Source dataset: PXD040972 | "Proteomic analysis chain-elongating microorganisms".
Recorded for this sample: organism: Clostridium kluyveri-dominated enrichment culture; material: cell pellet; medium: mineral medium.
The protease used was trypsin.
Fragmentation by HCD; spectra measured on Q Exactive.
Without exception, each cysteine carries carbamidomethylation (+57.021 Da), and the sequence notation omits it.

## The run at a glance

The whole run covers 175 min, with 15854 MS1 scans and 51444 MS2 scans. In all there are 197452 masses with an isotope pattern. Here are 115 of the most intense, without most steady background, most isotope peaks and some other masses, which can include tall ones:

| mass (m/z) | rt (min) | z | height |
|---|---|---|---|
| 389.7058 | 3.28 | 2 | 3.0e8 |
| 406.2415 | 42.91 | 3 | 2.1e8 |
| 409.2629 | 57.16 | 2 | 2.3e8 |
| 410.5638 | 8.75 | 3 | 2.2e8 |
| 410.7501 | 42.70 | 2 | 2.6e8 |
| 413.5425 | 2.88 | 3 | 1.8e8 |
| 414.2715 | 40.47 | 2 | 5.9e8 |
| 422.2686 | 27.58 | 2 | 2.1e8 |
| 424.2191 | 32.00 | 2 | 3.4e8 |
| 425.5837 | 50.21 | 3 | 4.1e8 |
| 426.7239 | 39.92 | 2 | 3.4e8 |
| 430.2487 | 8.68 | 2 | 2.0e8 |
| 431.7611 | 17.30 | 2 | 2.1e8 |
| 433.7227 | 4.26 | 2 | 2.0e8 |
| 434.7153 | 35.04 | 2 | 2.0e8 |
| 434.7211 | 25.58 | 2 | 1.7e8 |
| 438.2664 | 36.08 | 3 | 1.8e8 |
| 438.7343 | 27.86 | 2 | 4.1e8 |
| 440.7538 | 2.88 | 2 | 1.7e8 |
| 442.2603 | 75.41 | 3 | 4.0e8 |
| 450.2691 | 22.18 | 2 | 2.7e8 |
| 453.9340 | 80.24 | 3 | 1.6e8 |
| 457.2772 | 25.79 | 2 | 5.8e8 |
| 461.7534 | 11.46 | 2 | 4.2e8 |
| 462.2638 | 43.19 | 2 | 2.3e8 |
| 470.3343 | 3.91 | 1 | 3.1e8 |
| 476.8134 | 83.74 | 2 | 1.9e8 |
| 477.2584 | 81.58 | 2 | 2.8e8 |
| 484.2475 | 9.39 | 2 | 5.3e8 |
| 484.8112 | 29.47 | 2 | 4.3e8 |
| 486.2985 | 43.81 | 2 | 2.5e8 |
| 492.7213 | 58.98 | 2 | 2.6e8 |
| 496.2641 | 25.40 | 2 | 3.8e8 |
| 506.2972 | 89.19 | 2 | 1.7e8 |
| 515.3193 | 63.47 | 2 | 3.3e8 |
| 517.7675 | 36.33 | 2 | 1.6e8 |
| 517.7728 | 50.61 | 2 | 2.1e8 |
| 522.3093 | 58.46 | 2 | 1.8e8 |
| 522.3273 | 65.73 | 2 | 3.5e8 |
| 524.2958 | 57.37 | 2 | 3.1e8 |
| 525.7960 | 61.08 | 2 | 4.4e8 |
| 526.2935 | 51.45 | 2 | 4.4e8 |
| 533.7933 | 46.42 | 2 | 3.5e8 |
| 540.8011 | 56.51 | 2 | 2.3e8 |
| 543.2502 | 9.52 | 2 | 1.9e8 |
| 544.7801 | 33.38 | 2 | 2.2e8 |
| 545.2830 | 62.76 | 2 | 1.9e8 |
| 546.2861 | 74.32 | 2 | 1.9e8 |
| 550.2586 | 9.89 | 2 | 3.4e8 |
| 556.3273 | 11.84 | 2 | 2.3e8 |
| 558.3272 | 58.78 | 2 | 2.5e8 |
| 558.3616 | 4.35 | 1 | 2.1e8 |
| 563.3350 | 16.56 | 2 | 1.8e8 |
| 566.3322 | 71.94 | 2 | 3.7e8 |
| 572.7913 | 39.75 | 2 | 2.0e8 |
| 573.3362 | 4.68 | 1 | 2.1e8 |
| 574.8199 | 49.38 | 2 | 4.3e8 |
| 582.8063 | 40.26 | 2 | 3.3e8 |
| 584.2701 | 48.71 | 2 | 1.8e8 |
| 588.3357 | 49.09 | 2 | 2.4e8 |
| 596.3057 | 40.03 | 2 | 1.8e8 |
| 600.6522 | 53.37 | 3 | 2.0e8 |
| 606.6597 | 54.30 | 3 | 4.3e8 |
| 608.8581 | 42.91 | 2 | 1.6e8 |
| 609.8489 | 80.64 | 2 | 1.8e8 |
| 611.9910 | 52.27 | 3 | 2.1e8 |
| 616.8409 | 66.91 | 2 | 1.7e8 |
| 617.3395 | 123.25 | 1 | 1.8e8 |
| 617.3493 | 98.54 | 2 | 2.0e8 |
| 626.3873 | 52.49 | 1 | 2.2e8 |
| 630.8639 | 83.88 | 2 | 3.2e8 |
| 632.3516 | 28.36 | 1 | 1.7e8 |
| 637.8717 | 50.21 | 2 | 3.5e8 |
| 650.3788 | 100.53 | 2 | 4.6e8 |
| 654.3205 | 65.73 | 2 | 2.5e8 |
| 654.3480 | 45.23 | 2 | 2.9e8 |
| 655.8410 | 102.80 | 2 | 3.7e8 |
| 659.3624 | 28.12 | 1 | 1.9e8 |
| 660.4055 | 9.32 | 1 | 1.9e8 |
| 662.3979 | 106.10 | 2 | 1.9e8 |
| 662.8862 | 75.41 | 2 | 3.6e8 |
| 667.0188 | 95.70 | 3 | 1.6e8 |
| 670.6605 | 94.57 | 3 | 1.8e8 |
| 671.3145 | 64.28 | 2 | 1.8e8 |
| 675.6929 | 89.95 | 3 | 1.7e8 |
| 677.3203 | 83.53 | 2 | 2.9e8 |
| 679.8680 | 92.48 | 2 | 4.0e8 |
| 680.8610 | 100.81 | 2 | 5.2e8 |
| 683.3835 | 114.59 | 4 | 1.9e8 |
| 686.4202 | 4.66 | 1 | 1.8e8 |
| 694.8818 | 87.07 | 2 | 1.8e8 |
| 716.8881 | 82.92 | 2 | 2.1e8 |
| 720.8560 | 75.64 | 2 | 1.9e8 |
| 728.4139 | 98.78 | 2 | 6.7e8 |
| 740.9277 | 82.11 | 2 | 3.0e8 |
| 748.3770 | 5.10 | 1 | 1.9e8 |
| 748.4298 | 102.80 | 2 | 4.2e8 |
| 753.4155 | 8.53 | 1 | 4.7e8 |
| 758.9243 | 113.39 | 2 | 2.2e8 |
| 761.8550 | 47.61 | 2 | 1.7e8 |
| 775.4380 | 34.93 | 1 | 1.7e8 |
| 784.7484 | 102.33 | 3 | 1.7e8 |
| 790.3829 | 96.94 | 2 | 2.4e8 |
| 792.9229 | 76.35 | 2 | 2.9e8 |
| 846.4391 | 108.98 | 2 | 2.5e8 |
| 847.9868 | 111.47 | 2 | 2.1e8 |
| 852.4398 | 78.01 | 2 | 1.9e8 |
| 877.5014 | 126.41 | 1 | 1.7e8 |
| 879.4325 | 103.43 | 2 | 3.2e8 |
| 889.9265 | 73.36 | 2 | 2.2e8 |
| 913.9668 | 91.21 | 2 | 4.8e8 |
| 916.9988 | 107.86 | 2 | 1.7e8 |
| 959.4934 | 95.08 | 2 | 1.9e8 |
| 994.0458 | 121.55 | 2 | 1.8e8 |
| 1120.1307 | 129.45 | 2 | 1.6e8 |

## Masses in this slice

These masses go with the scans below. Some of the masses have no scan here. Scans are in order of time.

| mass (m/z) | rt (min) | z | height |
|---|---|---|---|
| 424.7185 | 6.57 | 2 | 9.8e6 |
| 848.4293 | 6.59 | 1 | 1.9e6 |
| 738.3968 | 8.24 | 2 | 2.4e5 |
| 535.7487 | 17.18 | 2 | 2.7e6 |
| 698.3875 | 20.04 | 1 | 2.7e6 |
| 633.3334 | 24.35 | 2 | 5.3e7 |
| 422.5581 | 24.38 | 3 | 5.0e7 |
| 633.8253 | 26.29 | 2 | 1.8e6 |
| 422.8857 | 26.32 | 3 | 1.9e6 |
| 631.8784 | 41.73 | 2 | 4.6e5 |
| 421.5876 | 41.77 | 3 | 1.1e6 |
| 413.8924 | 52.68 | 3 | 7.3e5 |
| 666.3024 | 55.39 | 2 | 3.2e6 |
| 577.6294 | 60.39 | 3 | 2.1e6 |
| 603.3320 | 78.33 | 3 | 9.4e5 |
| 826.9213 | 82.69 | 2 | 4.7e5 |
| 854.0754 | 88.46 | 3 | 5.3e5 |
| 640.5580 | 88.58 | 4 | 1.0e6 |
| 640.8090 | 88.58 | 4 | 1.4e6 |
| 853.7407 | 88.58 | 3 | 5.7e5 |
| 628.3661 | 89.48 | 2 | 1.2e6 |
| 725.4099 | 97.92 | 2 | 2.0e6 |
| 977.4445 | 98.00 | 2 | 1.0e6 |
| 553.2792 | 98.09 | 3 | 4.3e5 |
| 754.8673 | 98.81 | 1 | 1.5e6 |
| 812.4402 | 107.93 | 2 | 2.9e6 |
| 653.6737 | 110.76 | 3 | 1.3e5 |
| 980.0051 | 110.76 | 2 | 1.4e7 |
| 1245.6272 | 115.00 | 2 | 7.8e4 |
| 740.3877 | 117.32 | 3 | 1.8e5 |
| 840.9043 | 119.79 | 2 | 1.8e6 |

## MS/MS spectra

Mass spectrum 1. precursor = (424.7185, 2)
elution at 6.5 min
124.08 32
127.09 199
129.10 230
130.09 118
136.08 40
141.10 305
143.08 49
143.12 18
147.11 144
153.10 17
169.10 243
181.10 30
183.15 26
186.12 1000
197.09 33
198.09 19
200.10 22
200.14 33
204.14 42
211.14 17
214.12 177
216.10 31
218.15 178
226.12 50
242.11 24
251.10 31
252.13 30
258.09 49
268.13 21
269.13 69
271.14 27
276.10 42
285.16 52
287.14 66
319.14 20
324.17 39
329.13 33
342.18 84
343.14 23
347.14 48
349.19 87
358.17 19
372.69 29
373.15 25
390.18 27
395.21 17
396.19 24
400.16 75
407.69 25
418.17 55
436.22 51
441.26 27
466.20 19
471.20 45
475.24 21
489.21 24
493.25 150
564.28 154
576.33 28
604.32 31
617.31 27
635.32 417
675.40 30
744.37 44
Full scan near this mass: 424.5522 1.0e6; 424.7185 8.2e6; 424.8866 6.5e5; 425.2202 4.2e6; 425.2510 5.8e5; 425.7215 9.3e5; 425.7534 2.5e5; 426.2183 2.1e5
Peptide matches:
1) NVAAGSMAK - very strong, 99%
Ions assigned:
  186.12 a_2
  635.32 y_7
  129.10 y_1-H2O
  218.15 y_2
  214.12 b_2
  564.28 y_6
  493.25 y_5
  147.11 y_1
  130.09 y_1-NH3
  349.19 y_3
  287.14 int. AAGS
  285.16 b_3
  436.22 y_4
  143.08 int. AA
  258.09 int. GSM-H2O
  347.14 int. AGSM
  276.10 int. GSM
  200.14 y_2-H2O
  197.09 b_2-NH3
  216.10 int. AGS
  617.31 y_7-H2O
  396.19 b_5-NH3
  200.10 int. AAG
  268.13 b_3-NH3
  475.24 y_5-H2O
  198.09 int. AGS-H2O
  395.21 b_5-H2O

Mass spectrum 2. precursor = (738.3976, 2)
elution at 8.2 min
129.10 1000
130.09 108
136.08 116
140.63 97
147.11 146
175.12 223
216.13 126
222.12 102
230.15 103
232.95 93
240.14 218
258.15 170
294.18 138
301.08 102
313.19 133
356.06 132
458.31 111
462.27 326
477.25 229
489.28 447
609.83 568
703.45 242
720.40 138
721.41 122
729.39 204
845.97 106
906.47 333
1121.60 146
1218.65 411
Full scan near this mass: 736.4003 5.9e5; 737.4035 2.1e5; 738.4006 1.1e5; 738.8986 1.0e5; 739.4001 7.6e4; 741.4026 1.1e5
Peptide matches: no confident match

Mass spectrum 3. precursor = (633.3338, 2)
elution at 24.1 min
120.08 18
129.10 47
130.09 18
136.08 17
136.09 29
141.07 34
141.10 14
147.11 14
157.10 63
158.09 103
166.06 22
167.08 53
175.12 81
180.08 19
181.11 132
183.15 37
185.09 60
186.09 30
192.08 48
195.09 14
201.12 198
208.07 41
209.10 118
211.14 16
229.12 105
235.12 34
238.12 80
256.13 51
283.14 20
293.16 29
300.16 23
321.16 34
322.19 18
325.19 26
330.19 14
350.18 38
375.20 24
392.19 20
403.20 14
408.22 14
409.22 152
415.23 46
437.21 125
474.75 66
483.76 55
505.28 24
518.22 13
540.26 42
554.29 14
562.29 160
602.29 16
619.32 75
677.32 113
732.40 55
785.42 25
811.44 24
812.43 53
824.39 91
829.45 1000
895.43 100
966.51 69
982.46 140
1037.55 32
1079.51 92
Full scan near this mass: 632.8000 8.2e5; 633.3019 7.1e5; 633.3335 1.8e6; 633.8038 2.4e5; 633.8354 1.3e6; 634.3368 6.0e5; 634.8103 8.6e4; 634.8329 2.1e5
Peptide matches:
1) DIAHPINTQTR - very strong, 99%
Ions assigned:
  829.45 y_7
  201.12 a_2
  409.22 a_4
  181.11 int. AH-CO
  437.21 b_4
  209.10 int. AH
  229.12 b_2
  158.09 y_1-NH3
  175.12 y_1
  619.32 y_5
  966.51 y_8
  474.75 y_8-H2O++
  732.40 y_6
  483.76 y_8++
  812.43 y_7-NH3
  415.23 y_7++
  183.15 int. PI-CO
  235.12 int. HP
  1037.55 y_9
  325.19 int. PIN
  811.44 y_7-H2O
  505.28 y_4
  300.16 b_3
  322.19 int. IAH
  211.14 int. PI
  602.29 y_5-NH3
  554.29 int. PINTQ

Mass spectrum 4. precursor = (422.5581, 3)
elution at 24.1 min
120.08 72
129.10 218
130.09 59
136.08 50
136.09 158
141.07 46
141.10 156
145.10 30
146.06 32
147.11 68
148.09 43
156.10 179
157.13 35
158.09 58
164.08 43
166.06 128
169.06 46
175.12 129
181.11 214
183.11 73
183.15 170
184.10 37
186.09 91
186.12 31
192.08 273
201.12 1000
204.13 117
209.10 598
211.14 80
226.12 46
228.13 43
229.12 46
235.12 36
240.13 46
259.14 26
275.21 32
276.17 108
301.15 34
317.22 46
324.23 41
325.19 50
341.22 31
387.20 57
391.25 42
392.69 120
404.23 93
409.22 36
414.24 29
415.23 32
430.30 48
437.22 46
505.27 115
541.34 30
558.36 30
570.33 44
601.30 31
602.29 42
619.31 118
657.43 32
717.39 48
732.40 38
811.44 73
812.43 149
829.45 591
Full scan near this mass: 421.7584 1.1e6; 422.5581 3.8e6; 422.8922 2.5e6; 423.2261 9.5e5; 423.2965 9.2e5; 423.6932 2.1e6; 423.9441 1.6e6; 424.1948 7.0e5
Same neutral mass as scan 3, in a different charge state and at about the same time. The peaks in common include scan 3's b_2, b_4, y_1, y_4, y_5, y_6, y_7 and y_7++.
Peptide matches:
1) DIAHPINTQTR - very strong, 99%
Ions assigned:
  201.12 a_2
  209.10 int. AH
  829.45 y_7
  181.11 int. AH-CO
  183.15 int. PI-CO
  812.43 y_7-NH3
  175.12 y_1
  619.31 y_5
  505.27 y_4
  276.17 y_2
  404.23 y_3
  211.14 int. PI
  811.44 y_7-H2O
  158.09 y_1-NH3
  387.20 y_3-NH3
  325.19 int. PIN
  437.22 b_4
  229.12 b_2
  228.13 int. IN
  602.29 y_5-NH3
  732.40 y_6
  409.22 a_4
  235.12 int. HP
  415.23 y_7++
  601.30 y_5-H2O
  259.14 y_2-NH3

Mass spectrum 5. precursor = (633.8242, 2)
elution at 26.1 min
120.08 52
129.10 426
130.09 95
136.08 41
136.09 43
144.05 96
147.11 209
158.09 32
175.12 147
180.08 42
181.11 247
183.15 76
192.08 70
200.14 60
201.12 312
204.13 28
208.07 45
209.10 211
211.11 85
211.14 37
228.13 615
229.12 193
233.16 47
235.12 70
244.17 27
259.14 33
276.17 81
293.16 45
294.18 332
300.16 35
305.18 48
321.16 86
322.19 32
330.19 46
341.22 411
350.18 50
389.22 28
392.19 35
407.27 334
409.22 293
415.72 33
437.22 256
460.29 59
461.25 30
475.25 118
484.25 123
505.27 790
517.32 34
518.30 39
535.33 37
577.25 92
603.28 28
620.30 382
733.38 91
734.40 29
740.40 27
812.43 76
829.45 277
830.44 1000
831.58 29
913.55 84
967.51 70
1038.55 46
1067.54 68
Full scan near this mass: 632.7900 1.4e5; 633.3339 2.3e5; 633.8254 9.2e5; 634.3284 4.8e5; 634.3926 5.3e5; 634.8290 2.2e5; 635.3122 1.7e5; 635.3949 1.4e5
Compared with scan 3, this peptide measures about 0.98 Da heavier. Shared peaks include scan 3's b_2, b_3, b_4, y_1 and y_4. Shifted by that mass, divided by the ion's charge: scan 3's y_5 to 620.30, y_6 to 733.38, y_7 to 830.44, y_7++ to 415.72, y_8++ to 484.25.
Peptide matches:
1) DIAHPIN(deam)TQTR - very strong, 98%
Ions assigned:
  830.44 y_7
  505.27 y_4
  620.30 y_5
  201.12 a_2
  409.22 a_4
  437.22 b_4
  181.11 int. AH-CO
  209.10 int. AH
  229.12 b_2
  175.12 y_1
  484.25 y_8++
  475.25 y_8-H2O++
  733.38 y_6
  211.11 b_2-H2O
  276.17 y_2
  812.43 y_7-H2O
  183.15 int. PI-CO
  235.12 int. HP
  211.14 int. PI
  300.16 b_3
  259.14 y_2-NH3
  415.72 y_7++
  158.09 y_1-NH3
  322.19 int. IAH
  603.28 y_5-NH3

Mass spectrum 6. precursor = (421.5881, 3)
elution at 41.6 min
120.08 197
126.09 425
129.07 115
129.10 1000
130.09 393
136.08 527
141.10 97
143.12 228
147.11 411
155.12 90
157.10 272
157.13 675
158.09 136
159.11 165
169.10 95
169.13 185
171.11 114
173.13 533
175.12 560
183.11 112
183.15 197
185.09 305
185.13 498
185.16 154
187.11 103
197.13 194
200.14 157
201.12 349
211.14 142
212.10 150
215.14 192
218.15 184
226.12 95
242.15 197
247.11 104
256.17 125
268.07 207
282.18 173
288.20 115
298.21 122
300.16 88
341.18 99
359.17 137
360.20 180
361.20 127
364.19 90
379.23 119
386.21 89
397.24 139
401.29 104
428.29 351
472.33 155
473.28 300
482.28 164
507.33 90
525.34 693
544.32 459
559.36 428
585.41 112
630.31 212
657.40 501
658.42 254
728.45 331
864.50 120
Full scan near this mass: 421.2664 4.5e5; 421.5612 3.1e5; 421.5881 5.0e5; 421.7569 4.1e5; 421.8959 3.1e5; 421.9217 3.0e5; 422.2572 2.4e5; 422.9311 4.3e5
Peptide matches:
1) VSLVTTHPPLAK - very strong, 99%
Ions assigned:
  129.10 y_1-H2O
  525.34 y_5
  147.11 y_1
  130.09 y_1-NH3
  428.29 y_4
  201.12 y_2-NH3
  473.28 y_9-H2O++
  218.15 y_2
  282.18 b_3-H2O
  159.11 a_2
  482.28 y_9++
  200.14 y_2-H2O
  864.50 y_8
  379.23 int. PPLA
  187.11 b_2
  169.10 b_2-H2O

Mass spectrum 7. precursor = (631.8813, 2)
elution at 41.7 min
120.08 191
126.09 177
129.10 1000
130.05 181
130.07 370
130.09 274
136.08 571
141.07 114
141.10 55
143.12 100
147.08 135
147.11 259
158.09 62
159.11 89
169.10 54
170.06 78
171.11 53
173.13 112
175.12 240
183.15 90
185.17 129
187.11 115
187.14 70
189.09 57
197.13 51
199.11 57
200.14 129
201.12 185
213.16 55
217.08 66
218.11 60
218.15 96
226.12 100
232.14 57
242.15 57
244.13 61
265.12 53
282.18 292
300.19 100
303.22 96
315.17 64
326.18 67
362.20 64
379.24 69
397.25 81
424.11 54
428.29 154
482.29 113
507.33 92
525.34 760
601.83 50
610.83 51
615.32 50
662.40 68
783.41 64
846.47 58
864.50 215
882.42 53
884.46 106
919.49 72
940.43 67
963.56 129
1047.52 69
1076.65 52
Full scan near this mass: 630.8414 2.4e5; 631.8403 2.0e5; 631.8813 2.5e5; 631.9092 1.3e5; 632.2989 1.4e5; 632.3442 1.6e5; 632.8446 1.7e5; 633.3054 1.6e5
The same neutral mass as scan 6, at another charge and at about the same time. Shared peaks include scan 6's b_2, y_1, y_2, y_4, y_5, y_8 and y_9++.
Peptide matches:
1) VSLVTTHPPLAK - strong, 90%
Ions assigned:
  129.10 y_1-H2O
  525.34 y_5
  282.18 b_3-H2O
  130.09 y_1-NH3
  147.11 y_1
  864.50 y_8
  201.12 y_2-NH3
  428.29 y_4
  200.14 y_2-H2O
  963.56 y_9
  187.11 b_2
  482.29 y_9++
  300.19 b_3
  218.15 y_2
  159.11 a_2
  379.24 int. PPLA
  662.40 y_6
  169.10 b_2-H2O
  1076.65 y_10

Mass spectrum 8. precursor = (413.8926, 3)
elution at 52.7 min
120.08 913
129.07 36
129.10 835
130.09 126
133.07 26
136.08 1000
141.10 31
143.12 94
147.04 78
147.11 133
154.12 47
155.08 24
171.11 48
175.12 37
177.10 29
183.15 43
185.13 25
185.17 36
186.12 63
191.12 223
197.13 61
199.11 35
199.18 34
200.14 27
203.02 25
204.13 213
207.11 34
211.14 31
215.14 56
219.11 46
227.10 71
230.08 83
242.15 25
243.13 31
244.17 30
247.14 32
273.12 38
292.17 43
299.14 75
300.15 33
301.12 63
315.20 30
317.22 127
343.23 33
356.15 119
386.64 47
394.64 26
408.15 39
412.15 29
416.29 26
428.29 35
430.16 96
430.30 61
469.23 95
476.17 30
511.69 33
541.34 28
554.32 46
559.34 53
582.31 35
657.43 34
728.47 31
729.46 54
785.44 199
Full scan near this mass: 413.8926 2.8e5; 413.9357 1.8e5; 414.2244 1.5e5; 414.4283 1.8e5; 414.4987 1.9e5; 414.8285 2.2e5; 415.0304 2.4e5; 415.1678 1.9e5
Peptide matches:
1) YYKPEELLGK - very strong, 99%
Ions assigned:
  136.08 immonium Y
  129.10 y_1-H2O
  204.13 y_2
  785.44 y_7
  147.11 y_1
  317.22 y_3
  130.09 y_1-NH3
  356.15 int. PEE
  469.23 int. PEEL
  299.14 a_2
  186.12 y_2-H2O
  430.30 y_4
  559.34 y_5
  219.11 b_3-H2O++
  582.31 int. PEELL
  541.34 y_5-H2O

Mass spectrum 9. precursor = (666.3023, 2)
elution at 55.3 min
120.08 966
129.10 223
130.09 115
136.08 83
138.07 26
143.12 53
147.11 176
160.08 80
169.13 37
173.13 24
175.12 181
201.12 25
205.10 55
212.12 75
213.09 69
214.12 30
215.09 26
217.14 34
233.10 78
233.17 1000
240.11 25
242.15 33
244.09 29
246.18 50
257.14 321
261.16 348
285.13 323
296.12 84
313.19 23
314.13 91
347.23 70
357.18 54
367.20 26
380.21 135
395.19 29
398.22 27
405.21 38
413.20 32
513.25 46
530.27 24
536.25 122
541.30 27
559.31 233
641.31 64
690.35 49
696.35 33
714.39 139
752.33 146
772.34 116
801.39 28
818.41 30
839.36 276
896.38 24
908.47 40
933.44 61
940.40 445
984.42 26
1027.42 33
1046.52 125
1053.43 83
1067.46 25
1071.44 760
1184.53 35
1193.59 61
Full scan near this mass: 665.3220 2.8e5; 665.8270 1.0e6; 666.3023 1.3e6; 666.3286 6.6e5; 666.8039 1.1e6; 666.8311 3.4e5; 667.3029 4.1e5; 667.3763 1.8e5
Peptide matches:
1) FIMTSSEMTER - very strong, 99%
Ions assigned:
  233.17 a_2
  120.08 immonium F
  1071.44 y_9
  940.40 y_8
  261.16 b_2
  839.36 y_7
  175.12 y_1
  752.33 y_6
  536.25 y_4
  1053.43 y_9-H2O
  233.10 int. MT
  205.10 int. MT-CO
  405.21 y_3
  1184.53 y_10
  215.09 int. MT-H2O

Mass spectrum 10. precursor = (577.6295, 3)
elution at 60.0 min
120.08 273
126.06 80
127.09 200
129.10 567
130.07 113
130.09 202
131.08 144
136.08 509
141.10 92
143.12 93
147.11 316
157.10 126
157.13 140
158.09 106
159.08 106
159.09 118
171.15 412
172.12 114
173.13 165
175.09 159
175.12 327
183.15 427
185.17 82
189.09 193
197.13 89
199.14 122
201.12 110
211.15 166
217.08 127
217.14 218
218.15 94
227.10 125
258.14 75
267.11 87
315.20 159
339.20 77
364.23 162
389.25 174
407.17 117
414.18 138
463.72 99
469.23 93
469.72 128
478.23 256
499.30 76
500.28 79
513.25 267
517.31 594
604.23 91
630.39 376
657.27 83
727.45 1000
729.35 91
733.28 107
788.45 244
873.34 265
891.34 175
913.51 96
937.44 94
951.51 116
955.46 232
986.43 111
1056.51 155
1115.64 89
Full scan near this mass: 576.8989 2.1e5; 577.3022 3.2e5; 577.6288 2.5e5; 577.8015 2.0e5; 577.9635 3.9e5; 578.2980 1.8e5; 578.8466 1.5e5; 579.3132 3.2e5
Peptide matches:
1) SESYHEGTIPLQTLR - very strong, 99%
Ions assigned:
  727.45 y_6
  517.31 y_4
  136.08 immonium Y
  630.39 y_5
  175.12 y_1
  873.34 b_8-H2O
  189.09 a_2
  891.34 b_8
  389.25 y_3
  364.23 y_6++
  217.08 b_2
  986.43 b_9-H2O
  733.28 b_6
  158.09 y_1-NH3
  604.23 b_5
  500.28 y_4-NH3
  339.20 int. PLQ
  499.30 y_4-H2O

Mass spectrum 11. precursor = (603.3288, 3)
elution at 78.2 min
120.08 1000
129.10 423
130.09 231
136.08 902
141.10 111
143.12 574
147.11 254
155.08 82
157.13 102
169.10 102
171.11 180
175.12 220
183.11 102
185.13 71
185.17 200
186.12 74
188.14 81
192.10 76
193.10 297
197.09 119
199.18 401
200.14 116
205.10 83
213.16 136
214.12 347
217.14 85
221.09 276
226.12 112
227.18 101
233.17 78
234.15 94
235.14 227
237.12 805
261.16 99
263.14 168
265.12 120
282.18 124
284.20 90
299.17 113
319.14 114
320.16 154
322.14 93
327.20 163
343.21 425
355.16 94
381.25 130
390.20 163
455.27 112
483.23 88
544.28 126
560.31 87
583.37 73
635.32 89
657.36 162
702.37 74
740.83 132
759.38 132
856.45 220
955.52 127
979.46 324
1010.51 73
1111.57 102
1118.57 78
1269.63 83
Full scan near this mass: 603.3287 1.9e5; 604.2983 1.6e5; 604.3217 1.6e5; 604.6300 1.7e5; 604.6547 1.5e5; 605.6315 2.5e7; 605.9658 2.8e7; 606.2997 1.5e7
Peptide matches:
1) VNLVIGTTGFTKDDISK - strong, 90%
Ions assigned:
  120.08 immonium F
  129.10 y_1-H2O
  214.12 b_2
  147.11 y_1
  130.09 y_1-NH3
  327.20 b_3
  197.09 b_2-NH3
  1111.57 y_10
  234.15 y_2
  635.32 y_12++
  1269.63 y_12
  186.12 a_2
  1010.51 y_9

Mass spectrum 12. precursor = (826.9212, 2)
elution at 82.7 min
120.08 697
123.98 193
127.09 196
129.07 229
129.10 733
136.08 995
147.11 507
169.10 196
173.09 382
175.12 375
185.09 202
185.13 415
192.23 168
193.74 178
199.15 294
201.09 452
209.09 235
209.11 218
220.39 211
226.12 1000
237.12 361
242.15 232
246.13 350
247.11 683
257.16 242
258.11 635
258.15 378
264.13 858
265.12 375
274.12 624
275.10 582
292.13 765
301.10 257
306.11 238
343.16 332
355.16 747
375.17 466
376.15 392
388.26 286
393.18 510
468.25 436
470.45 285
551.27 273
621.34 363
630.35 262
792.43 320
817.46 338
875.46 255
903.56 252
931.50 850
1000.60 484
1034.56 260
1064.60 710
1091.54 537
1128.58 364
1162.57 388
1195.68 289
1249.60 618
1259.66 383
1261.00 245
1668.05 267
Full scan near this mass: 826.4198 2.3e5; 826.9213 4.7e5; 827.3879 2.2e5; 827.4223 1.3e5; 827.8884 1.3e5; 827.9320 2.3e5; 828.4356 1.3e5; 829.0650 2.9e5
Peptide matches:
1) QYTPQEISAM(ox)VLQK at M+1 - strong, 90%
Ions assigned:
  136.08 immonium Y
  264.13 a_2
  292.13 b_2
  355.16 int. PQE
  129.10 y_1-H2O
  274.12 b_2-H2O
  275.10 b_2-NH3
  393.18 b_3
  147.11 y_1
  375.17 b_3-H2O
  468.25 int. PQEI
  376.15 b_3-NH3
  1259.66 y_11
  258.15 y_2-NH3
  621.34 y_11-H2O++
  792.43 y_7
  1195.68 y_11-CH4SO
  388.26 y_3
  630.35 y_11++
  1034.56 y_9
  257.16 y_2-H2O
  306.11 int. SAM(ox)

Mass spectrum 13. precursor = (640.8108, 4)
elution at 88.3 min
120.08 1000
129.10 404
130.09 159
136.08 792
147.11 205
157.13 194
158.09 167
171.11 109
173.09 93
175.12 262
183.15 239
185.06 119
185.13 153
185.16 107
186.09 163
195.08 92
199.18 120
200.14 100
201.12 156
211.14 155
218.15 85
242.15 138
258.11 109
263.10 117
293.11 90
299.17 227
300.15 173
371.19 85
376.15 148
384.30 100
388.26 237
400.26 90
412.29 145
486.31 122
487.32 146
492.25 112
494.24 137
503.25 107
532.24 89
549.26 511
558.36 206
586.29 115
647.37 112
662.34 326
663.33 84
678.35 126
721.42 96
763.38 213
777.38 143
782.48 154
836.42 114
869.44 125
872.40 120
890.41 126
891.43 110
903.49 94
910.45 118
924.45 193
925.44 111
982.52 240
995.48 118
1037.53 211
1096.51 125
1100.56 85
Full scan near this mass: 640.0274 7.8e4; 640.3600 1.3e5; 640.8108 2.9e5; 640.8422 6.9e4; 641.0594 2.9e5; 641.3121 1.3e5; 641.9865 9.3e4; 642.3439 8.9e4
Peptide matches:
1) EHNHSVSVPIYETAAFDLGSTER at M+1 - strong, 90%
Ions assigned:
  120.08 immonium F
  136.08 immonium Y
  549.26 y_5
  662.34 y_6
  175.12 y_1
  924.45 y_8
  158.09 y_1-NH3
  777.38 y_7
  494.24 b_9++
  890.41 b_8
  872.40 b_8-H2O
  995.48 y_9
  492.25 y_4
  503.25 int. PIYE
  532.24 y_5-NH3
  1100.56 b_10

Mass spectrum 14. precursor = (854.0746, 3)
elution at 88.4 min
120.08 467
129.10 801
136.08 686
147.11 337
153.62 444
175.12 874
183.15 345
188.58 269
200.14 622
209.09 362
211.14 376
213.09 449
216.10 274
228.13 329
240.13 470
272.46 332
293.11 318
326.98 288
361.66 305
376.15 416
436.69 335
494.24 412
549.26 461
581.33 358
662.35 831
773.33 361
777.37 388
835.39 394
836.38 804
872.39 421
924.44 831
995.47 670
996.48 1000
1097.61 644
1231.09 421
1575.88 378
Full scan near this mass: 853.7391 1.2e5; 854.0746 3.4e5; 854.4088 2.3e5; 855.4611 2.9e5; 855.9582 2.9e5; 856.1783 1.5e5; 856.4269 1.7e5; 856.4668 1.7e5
Peptide matches:
1) EHNHSVSVPIYETAAFDLGSTER at M+1 - strong, 90%
Ions assigned:
  996.48 y_9 isotope
  175.12 y_1
  662.35 y_6
  924.44 y_8
  136.08 immonium Y
  995.47 y_9
  120.08 immonium F
  549.26 y_5
  872.39 b_8-H2O
  494.24 b_9++
  777.37 y_7
  773.33 b_7-H2O

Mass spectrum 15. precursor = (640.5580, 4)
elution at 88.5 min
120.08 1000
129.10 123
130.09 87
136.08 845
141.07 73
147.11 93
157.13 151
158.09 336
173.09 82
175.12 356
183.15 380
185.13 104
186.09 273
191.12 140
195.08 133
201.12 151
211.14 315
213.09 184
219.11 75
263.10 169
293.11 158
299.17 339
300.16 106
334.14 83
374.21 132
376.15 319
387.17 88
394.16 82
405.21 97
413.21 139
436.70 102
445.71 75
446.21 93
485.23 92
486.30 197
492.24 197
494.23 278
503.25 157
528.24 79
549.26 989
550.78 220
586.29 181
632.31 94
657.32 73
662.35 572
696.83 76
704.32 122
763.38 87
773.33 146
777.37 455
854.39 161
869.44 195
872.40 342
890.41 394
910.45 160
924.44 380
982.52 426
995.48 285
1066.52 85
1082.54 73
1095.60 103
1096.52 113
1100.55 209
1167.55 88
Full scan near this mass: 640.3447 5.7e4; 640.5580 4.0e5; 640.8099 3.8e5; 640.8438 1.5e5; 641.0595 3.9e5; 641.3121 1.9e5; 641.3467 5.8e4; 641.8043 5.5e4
Peptide matches:
1) EHNHSVSVPIYETAAFDLGSTER - very strong, 99%
Ions assigned:
  120.08 immonium F
  549.26 y_5
  136.08 immonium Y
  662.35 y_6
  777.37 y_7
  890.41 b_8
  183.15 int. PI-CO
  924.44 y_8
  175.12 y_1
  872.40 b_8-H2O
  158.09 y_1-NH3
  376.15 int. YET-H2O
  211.14 int. PI
  995.48 y_9
  494.23 b_9++
  550.78 b_10++
  1100.55 b_10
  492.24 y_4
  263.10 int. FD
  293.11 int. YE
  503.25 int. PIYE
  773.33 b_7-H2O
  191.12 int. AF-CO
  374.21 int. PIY
  704.32 b_6
  436.70 b_8-H2O++
  405.21 y_3
  632.31 b_11++
  485.23 b_9-H2O++
  1167.55 y_11
  387.17 b_7-H2O++
  1066.52 y_10
  334.14 int. AFD
  173.09 int. TA
  394.16 int. YET
  696.83 b_12++
  219.11 int. AF
  445.71 b_8++
  1082.54 b_10-H2O

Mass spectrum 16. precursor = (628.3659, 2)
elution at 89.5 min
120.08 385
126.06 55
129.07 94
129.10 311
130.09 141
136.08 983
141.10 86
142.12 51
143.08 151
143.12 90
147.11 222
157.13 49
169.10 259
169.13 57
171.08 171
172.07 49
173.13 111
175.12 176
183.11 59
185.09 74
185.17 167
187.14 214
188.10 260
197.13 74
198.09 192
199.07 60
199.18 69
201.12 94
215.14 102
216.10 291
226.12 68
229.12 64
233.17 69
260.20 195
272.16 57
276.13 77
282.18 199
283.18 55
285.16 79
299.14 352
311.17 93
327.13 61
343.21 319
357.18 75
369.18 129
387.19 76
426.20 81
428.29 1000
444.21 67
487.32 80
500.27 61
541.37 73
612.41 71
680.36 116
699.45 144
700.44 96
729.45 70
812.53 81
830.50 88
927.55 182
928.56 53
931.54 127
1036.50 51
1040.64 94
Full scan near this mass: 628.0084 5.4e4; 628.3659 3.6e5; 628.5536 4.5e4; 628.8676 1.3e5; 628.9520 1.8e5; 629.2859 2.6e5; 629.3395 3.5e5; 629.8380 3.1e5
Peptide matches:
1) NTLDLSAIPAIK - very strong, 99%
Ions assigned:
  428.29 y_4
  129.10 y_1-H2O
  216.10 b_2
  188.10 a_2
  147.11 y_1
  282.18 int. AIP
  260.20 y_2
  198.09 b_2-H2O
  927.55 y_9
  699.45 y_7
  130.09 y_1-NH3
  1040.64 y_10
  311.17 b_3-H2O
  812.53 y_8
  426.20 b_4-H2O
  387.19 int. DLSA
  541.37 y_5
  612.41 y_6
  444.21 b_4
  199.07 b_2-NH3
  272.16 int. LSA
Likely co-fragmented peptide: YYTTIENLIK (2+), giving b_2 327.13, y_4 487.32, y_6 729.45, y_7 830.50, y_8 931.54

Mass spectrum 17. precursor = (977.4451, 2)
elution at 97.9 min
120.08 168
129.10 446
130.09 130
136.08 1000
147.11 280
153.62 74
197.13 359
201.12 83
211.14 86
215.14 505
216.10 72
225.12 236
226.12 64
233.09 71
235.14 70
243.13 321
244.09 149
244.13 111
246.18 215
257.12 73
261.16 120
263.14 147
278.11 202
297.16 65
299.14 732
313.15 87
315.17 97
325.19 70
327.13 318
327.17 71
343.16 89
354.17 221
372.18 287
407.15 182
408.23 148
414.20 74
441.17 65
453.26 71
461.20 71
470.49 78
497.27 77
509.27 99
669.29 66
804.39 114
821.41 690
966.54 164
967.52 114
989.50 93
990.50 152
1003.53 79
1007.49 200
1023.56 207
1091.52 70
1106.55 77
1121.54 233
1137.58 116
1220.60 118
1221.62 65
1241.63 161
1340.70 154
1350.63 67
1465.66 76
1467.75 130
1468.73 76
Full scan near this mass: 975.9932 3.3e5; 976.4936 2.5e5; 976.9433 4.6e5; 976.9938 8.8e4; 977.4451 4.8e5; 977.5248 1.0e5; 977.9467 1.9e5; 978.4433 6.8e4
Peptide matches:
1) YYYNEVNWPTNTFNK at M+1 - strong, 95%
Ions assigned:
  136.08 immonium Y
  299.14 a_2
  821.41 y_7
  129.10 y_1-H2O
  327.13 b_2
  147.11 y_1
  1121.54 y_9
  278.11 int. YN
  1007.49 y_8
  407.15 int. YNE
  120.08 immonium F
  244.09 int. NE
  408.23 y_3
  130.09 y_1-NH3
  261.16 y_2
  1220.60 y_10
  804.39 y_7-NH3
  244.13 y_2-NH3
  509.27 y_4
  343.16 int. NEV
  313.15 int. PTN
  414.20 int. PTNT
  216.10 int. TN
  441.17 int. YYN

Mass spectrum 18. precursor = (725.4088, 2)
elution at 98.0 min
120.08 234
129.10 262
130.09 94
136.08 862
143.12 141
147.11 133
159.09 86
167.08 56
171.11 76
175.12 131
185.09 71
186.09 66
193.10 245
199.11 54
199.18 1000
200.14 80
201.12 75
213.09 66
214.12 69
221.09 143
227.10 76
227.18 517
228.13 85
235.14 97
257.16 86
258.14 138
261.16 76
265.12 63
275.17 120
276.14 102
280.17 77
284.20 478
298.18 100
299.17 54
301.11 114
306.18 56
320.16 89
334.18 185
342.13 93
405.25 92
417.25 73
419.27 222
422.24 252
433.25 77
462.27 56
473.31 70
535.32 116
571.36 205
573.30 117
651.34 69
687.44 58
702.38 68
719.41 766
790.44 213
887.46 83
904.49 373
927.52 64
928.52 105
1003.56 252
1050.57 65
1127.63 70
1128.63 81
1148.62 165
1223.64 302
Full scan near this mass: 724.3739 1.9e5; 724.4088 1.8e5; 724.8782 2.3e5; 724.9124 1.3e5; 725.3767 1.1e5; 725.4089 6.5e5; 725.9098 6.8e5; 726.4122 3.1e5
Peptide matches:
1) ILGYVNAPSLFQK - very strong, 99%
Ions assigned:
  199.18 a_2
  136.08 immonium Y
  719.41 y_6
  227.18 b_2
  284.20 b_3
  904.49 y_8
  1223.64 y_11
  129.10 y_1-H2O
  422.24 y_3
  1003.56 y_9
  193.10 int. GY-CO
  120.08 immonium F
  790.44 y_7
  334.18 int. LGY
  1148.62 y_10-H2O
  221.09 int. GY
  143.12 int. LG-CO
  258.14 y_2-NH3
  147.11 y_1
  275.17 y_2
  535.32 y_4
  276.14 int. FQ
  298.18 int. PSL
  130.09 y_1-NH3
  320.16 int. GYV
  257.16 y_2-H2O
  887.46 y_8-NH3
  433.25 int. LGYV
  280.17 int. PSL-H2O
  171.11 int. LG
  261.16 int. LF
  201.12 int. SL
  185.09 int. PS
  214.12 int. VN
  702.38 y_6-NH3
  186.09 int. NA
  167.08 int. PS-H2O

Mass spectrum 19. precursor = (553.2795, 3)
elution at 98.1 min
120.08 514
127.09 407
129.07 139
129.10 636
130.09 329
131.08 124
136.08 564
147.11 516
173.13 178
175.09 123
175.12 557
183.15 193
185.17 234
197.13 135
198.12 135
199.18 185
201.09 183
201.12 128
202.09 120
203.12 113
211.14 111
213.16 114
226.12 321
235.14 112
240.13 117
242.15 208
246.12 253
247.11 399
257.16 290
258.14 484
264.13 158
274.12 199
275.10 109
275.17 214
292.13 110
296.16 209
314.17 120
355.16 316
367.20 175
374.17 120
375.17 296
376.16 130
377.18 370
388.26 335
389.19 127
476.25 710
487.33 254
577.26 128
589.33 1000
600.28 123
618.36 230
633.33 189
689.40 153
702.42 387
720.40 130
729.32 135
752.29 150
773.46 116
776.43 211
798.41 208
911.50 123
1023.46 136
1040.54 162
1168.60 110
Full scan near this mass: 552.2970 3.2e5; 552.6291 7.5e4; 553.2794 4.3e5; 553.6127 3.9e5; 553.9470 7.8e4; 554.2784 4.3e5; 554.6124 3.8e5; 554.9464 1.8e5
Peptide matches:
1) QYTPQEISAMVLQK with a sodium ion in place of a proton (+21.982 Da) (unlocalised) - strong, 90%
Ions assigned:
  129.10 y_1-H2O
  136.08 immonium Y
  147.11 y_1
  258.14 y_2-NH3
  388.26 y_3
  130.09 y_1-NH3
  375.17 b_3-H2O
  257.16 y_2-H2O
  487.33 y_4
  618.36 y_5
  275.17 y_2
  776.43 y_7
  274.12 b_2-H2O
  633.33 y_11++
  1040.54 y_9
  264.13 a_2
  689.40 y_6
  752.29 b_6-NH3
  577.26 int. PQE(na)IS
  389.19 int. SAMV
  600.28 b_5-H2O
  292.13 b_2
  1168.60 y_10
  275.10 b_2-NH3

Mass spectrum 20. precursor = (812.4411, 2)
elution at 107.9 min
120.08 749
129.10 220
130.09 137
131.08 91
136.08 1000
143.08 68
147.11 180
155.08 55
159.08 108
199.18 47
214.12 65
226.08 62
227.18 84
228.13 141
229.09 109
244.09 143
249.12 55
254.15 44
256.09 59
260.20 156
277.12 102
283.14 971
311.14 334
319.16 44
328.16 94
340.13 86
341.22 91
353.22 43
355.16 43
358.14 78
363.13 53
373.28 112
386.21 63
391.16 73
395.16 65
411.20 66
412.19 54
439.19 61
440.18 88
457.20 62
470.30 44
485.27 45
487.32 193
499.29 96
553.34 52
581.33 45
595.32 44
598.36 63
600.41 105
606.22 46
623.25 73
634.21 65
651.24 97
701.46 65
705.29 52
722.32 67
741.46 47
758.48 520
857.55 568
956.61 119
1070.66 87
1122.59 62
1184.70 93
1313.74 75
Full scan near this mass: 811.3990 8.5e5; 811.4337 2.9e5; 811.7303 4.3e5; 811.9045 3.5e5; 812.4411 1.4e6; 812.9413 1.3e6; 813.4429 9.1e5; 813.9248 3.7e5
Peptide matches:
1) YFENNVVGTLNLLK - very strong, 99%
Ions assigned:
  136.08 immonium Y
  283.14 a_2
  120.08 immonium F
  857.55 y_8
  758.48 y_7
  311.14 b_2
  129.10 y_1-H2O
  487.32 y_4
  147.11 y_1
  260.20 y_2
  244.09 int. EN
  228.13 int. LN
  130.09 y_1-NH3
  956.61 y_9
  373.28 y_3
  229.09 int. NN
  159.08 int. GT
  600.41 y_5
  277.12 int. FE
  651.24 b_5-NH3
  328.16 int. NNV
  1184.70 y_11
  341.22 int. LNL
  131.08 int. GT-CO
  440.18 b_3
  1070.66 y_10
  340.13 int. ENN-H2O
  227.18 int. LL
  358.14 int. ENN
  1313.74 y_12
  391.16 int. FEN
  214.12 int. NV
  226.08 int. EN-H2O
  457.20 int. ENNV
  249.12 int. FE-CO
  412.19 a_3
  741.46 y_7-NH3
  199.18 int. LL-CO
  470.30 y_4-NH3

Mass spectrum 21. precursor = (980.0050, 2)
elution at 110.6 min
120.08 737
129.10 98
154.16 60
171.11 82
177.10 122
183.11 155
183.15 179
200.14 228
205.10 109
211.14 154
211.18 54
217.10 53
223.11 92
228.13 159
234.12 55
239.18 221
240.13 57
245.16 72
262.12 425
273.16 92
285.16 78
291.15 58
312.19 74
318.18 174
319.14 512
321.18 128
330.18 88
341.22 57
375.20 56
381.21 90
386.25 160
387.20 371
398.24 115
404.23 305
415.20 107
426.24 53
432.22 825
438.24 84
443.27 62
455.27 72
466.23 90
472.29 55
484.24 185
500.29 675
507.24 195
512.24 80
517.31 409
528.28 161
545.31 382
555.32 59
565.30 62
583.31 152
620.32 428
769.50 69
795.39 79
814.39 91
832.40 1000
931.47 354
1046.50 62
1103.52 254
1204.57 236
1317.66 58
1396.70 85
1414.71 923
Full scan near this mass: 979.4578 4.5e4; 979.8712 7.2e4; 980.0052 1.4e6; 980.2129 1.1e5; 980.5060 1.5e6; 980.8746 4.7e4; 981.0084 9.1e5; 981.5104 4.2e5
Peptide matches:
1) LGFNIPLTGDIPDVGESSK - very strong, 99%
Ions assigned:
  1414.71 y_14
  432.22 b_4
  120.08 immonium F
  319.14 int. GFN
  517.31 a_5
  545.31 b_5
  931.47 y_9
  404.23 a_4
  1103.52 y_11
  1204.57 y_12
  507.24 y_5
  484.24 int. PLTGD
  318.18 b_3
  528.28 b_5-NH3
  321.18 y_3
  415.20 b_4-NH3
  129.10 y_1-H2O
  1396.70 y_14-H2O
  171.11 b_2
  312.19 int. PLT
  1046.50 y_10
  1317.66 y_13
  375.20 int. FNI

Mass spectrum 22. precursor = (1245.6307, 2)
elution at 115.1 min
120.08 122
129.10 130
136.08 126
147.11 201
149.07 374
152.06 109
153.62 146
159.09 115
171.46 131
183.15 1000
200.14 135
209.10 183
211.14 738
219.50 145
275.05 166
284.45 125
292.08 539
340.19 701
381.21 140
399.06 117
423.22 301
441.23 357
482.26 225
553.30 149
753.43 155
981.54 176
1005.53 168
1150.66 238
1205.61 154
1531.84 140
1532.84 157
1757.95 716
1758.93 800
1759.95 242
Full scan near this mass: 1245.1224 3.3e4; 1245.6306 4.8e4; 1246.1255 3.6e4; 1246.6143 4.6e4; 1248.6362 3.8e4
Peptide matches:
1) MCPIETPEGPNIGLINSLATYAK at M+1 - strong, 85%
2) other - very weak, 15%
Ions assigned:
  1757.95 y_17
  340.19 int. PIE
  292.08 b_2
  441.23 int. PIET
  1150.66 y_11
  482.26 y_4
  147.11 y_1
  1532.84 y_15 isotope
  753.43 y_7
  553.30 y_5
  1531.84 y_15
  381.21 y_3
  200.14 y_2-H2O
  129.10 y_1-H2O
  136.08 immonium Y

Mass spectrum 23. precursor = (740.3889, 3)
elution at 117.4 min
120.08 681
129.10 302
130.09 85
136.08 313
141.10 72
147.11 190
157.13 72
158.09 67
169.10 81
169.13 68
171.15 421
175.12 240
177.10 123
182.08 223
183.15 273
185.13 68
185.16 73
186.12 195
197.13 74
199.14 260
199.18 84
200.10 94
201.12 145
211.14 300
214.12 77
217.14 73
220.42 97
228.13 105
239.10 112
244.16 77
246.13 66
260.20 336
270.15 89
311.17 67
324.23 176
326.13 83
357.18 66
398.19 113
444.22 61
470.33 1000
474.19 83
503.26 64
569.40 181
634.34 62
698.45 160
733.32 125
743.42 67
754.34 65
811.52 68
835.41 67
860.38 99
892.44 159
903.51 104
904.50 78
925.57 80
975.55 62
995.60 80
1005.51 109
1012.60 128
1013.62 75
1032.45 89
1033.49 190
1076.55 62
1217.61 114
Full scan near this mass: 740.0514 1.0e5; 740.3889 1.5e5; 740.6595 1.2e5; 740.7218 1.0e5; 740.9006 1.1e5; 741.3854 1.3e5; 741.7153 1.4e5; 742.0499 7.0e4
Peptide matches:
1) VVMGGPMMGFAQSNLEVPILK at M+1 - very strong, 99%
Ions assigned:
  470.33 y_4
  120.08 immonium F
  171.15 a_2
  260.20 y_2
  129.10 y_1-H2O
  199.14 b_2
  147.11 y_1
  569.40 y_5
  324.23 int. PIL
  698.45 y_6
  1012.60 y_9
  860.38 b_9
  130.09 y_1-NH3
  925.57 y_8
  811.52 y_7
  357.18 int. NLE

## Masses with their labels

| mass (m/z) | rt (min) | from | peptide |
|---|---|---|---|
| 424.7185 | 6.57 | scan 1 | NVAAGSMAK |
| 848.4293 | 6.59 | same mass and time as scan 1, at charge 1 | NVAAGSMAK |
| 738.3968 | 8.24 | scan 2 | unassigned |
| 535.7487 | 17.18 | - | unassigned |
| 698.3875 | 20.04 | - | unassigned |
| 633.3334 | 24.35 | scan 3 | DIAHPINTQTR |
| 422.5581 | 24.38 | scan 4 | DIAHPINTQTR |
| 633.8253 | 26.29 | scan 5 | DIAHPIN(deam)TQTR |
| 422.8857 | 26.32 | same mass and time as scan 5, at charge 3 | DIAHPIN(deam)TQTR |
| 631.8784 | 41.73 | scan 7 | VSLVTTHPPLAK |
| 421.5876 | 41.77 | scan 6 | VSLVTTHPPLAK |
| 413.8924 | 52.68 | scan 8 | YYKPEELLGK |
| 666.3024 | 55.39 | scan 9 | FIMTSSEMTER |
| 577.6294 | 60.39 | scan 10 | SESYHEGTIPLQTLR |
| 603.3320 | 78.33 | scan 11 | VNLVIGTTGFTKDDISK |
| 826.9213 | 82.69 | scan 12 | QYTPQEISAM(ox)VLQK at M+1 |
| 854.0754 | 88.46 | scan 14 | EHNHSVSVPIYETAAFDLGSTER at M+1 |
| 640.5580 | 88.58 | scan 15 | EHNHSVSVPIYETAAFDLGSTER |
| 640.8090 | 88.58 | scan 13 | EHNHSVSVPIYETAAFDLGSTER at M+1 |
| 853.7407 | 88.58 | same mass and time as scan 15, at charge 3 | EHNHSVSVPIYETAAFDLGSTER |
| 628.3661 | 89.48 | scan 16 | NTLDLSAIPAIK |
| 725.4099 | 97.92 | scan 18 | ILGYVNAPSLFQK |
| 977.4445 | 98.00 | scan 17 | YYYNEVNWPTNTFNK at M+1 |
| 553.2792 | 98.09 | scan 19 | QYTPQEISAMVLQK with a sodium ion in place of a proton (+21.982 Da) (unlocalised) |
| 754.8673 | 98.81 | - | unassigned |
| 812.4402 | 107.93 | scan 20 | YFENNVVGTLNLLK |
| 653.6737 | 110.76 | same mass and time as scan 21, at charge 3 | LGFNIPLTGDIPDVGESSK |
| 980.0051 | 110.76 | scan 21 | LGFNIPLTGDIPDVGESSK |
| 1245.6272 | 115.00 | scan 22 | MCPIETPEGPNIGLINSLATYAK at M+1 |
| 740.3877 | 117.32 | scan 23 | VVMGGPMMGFAQSNLEVPILK at M+1 |
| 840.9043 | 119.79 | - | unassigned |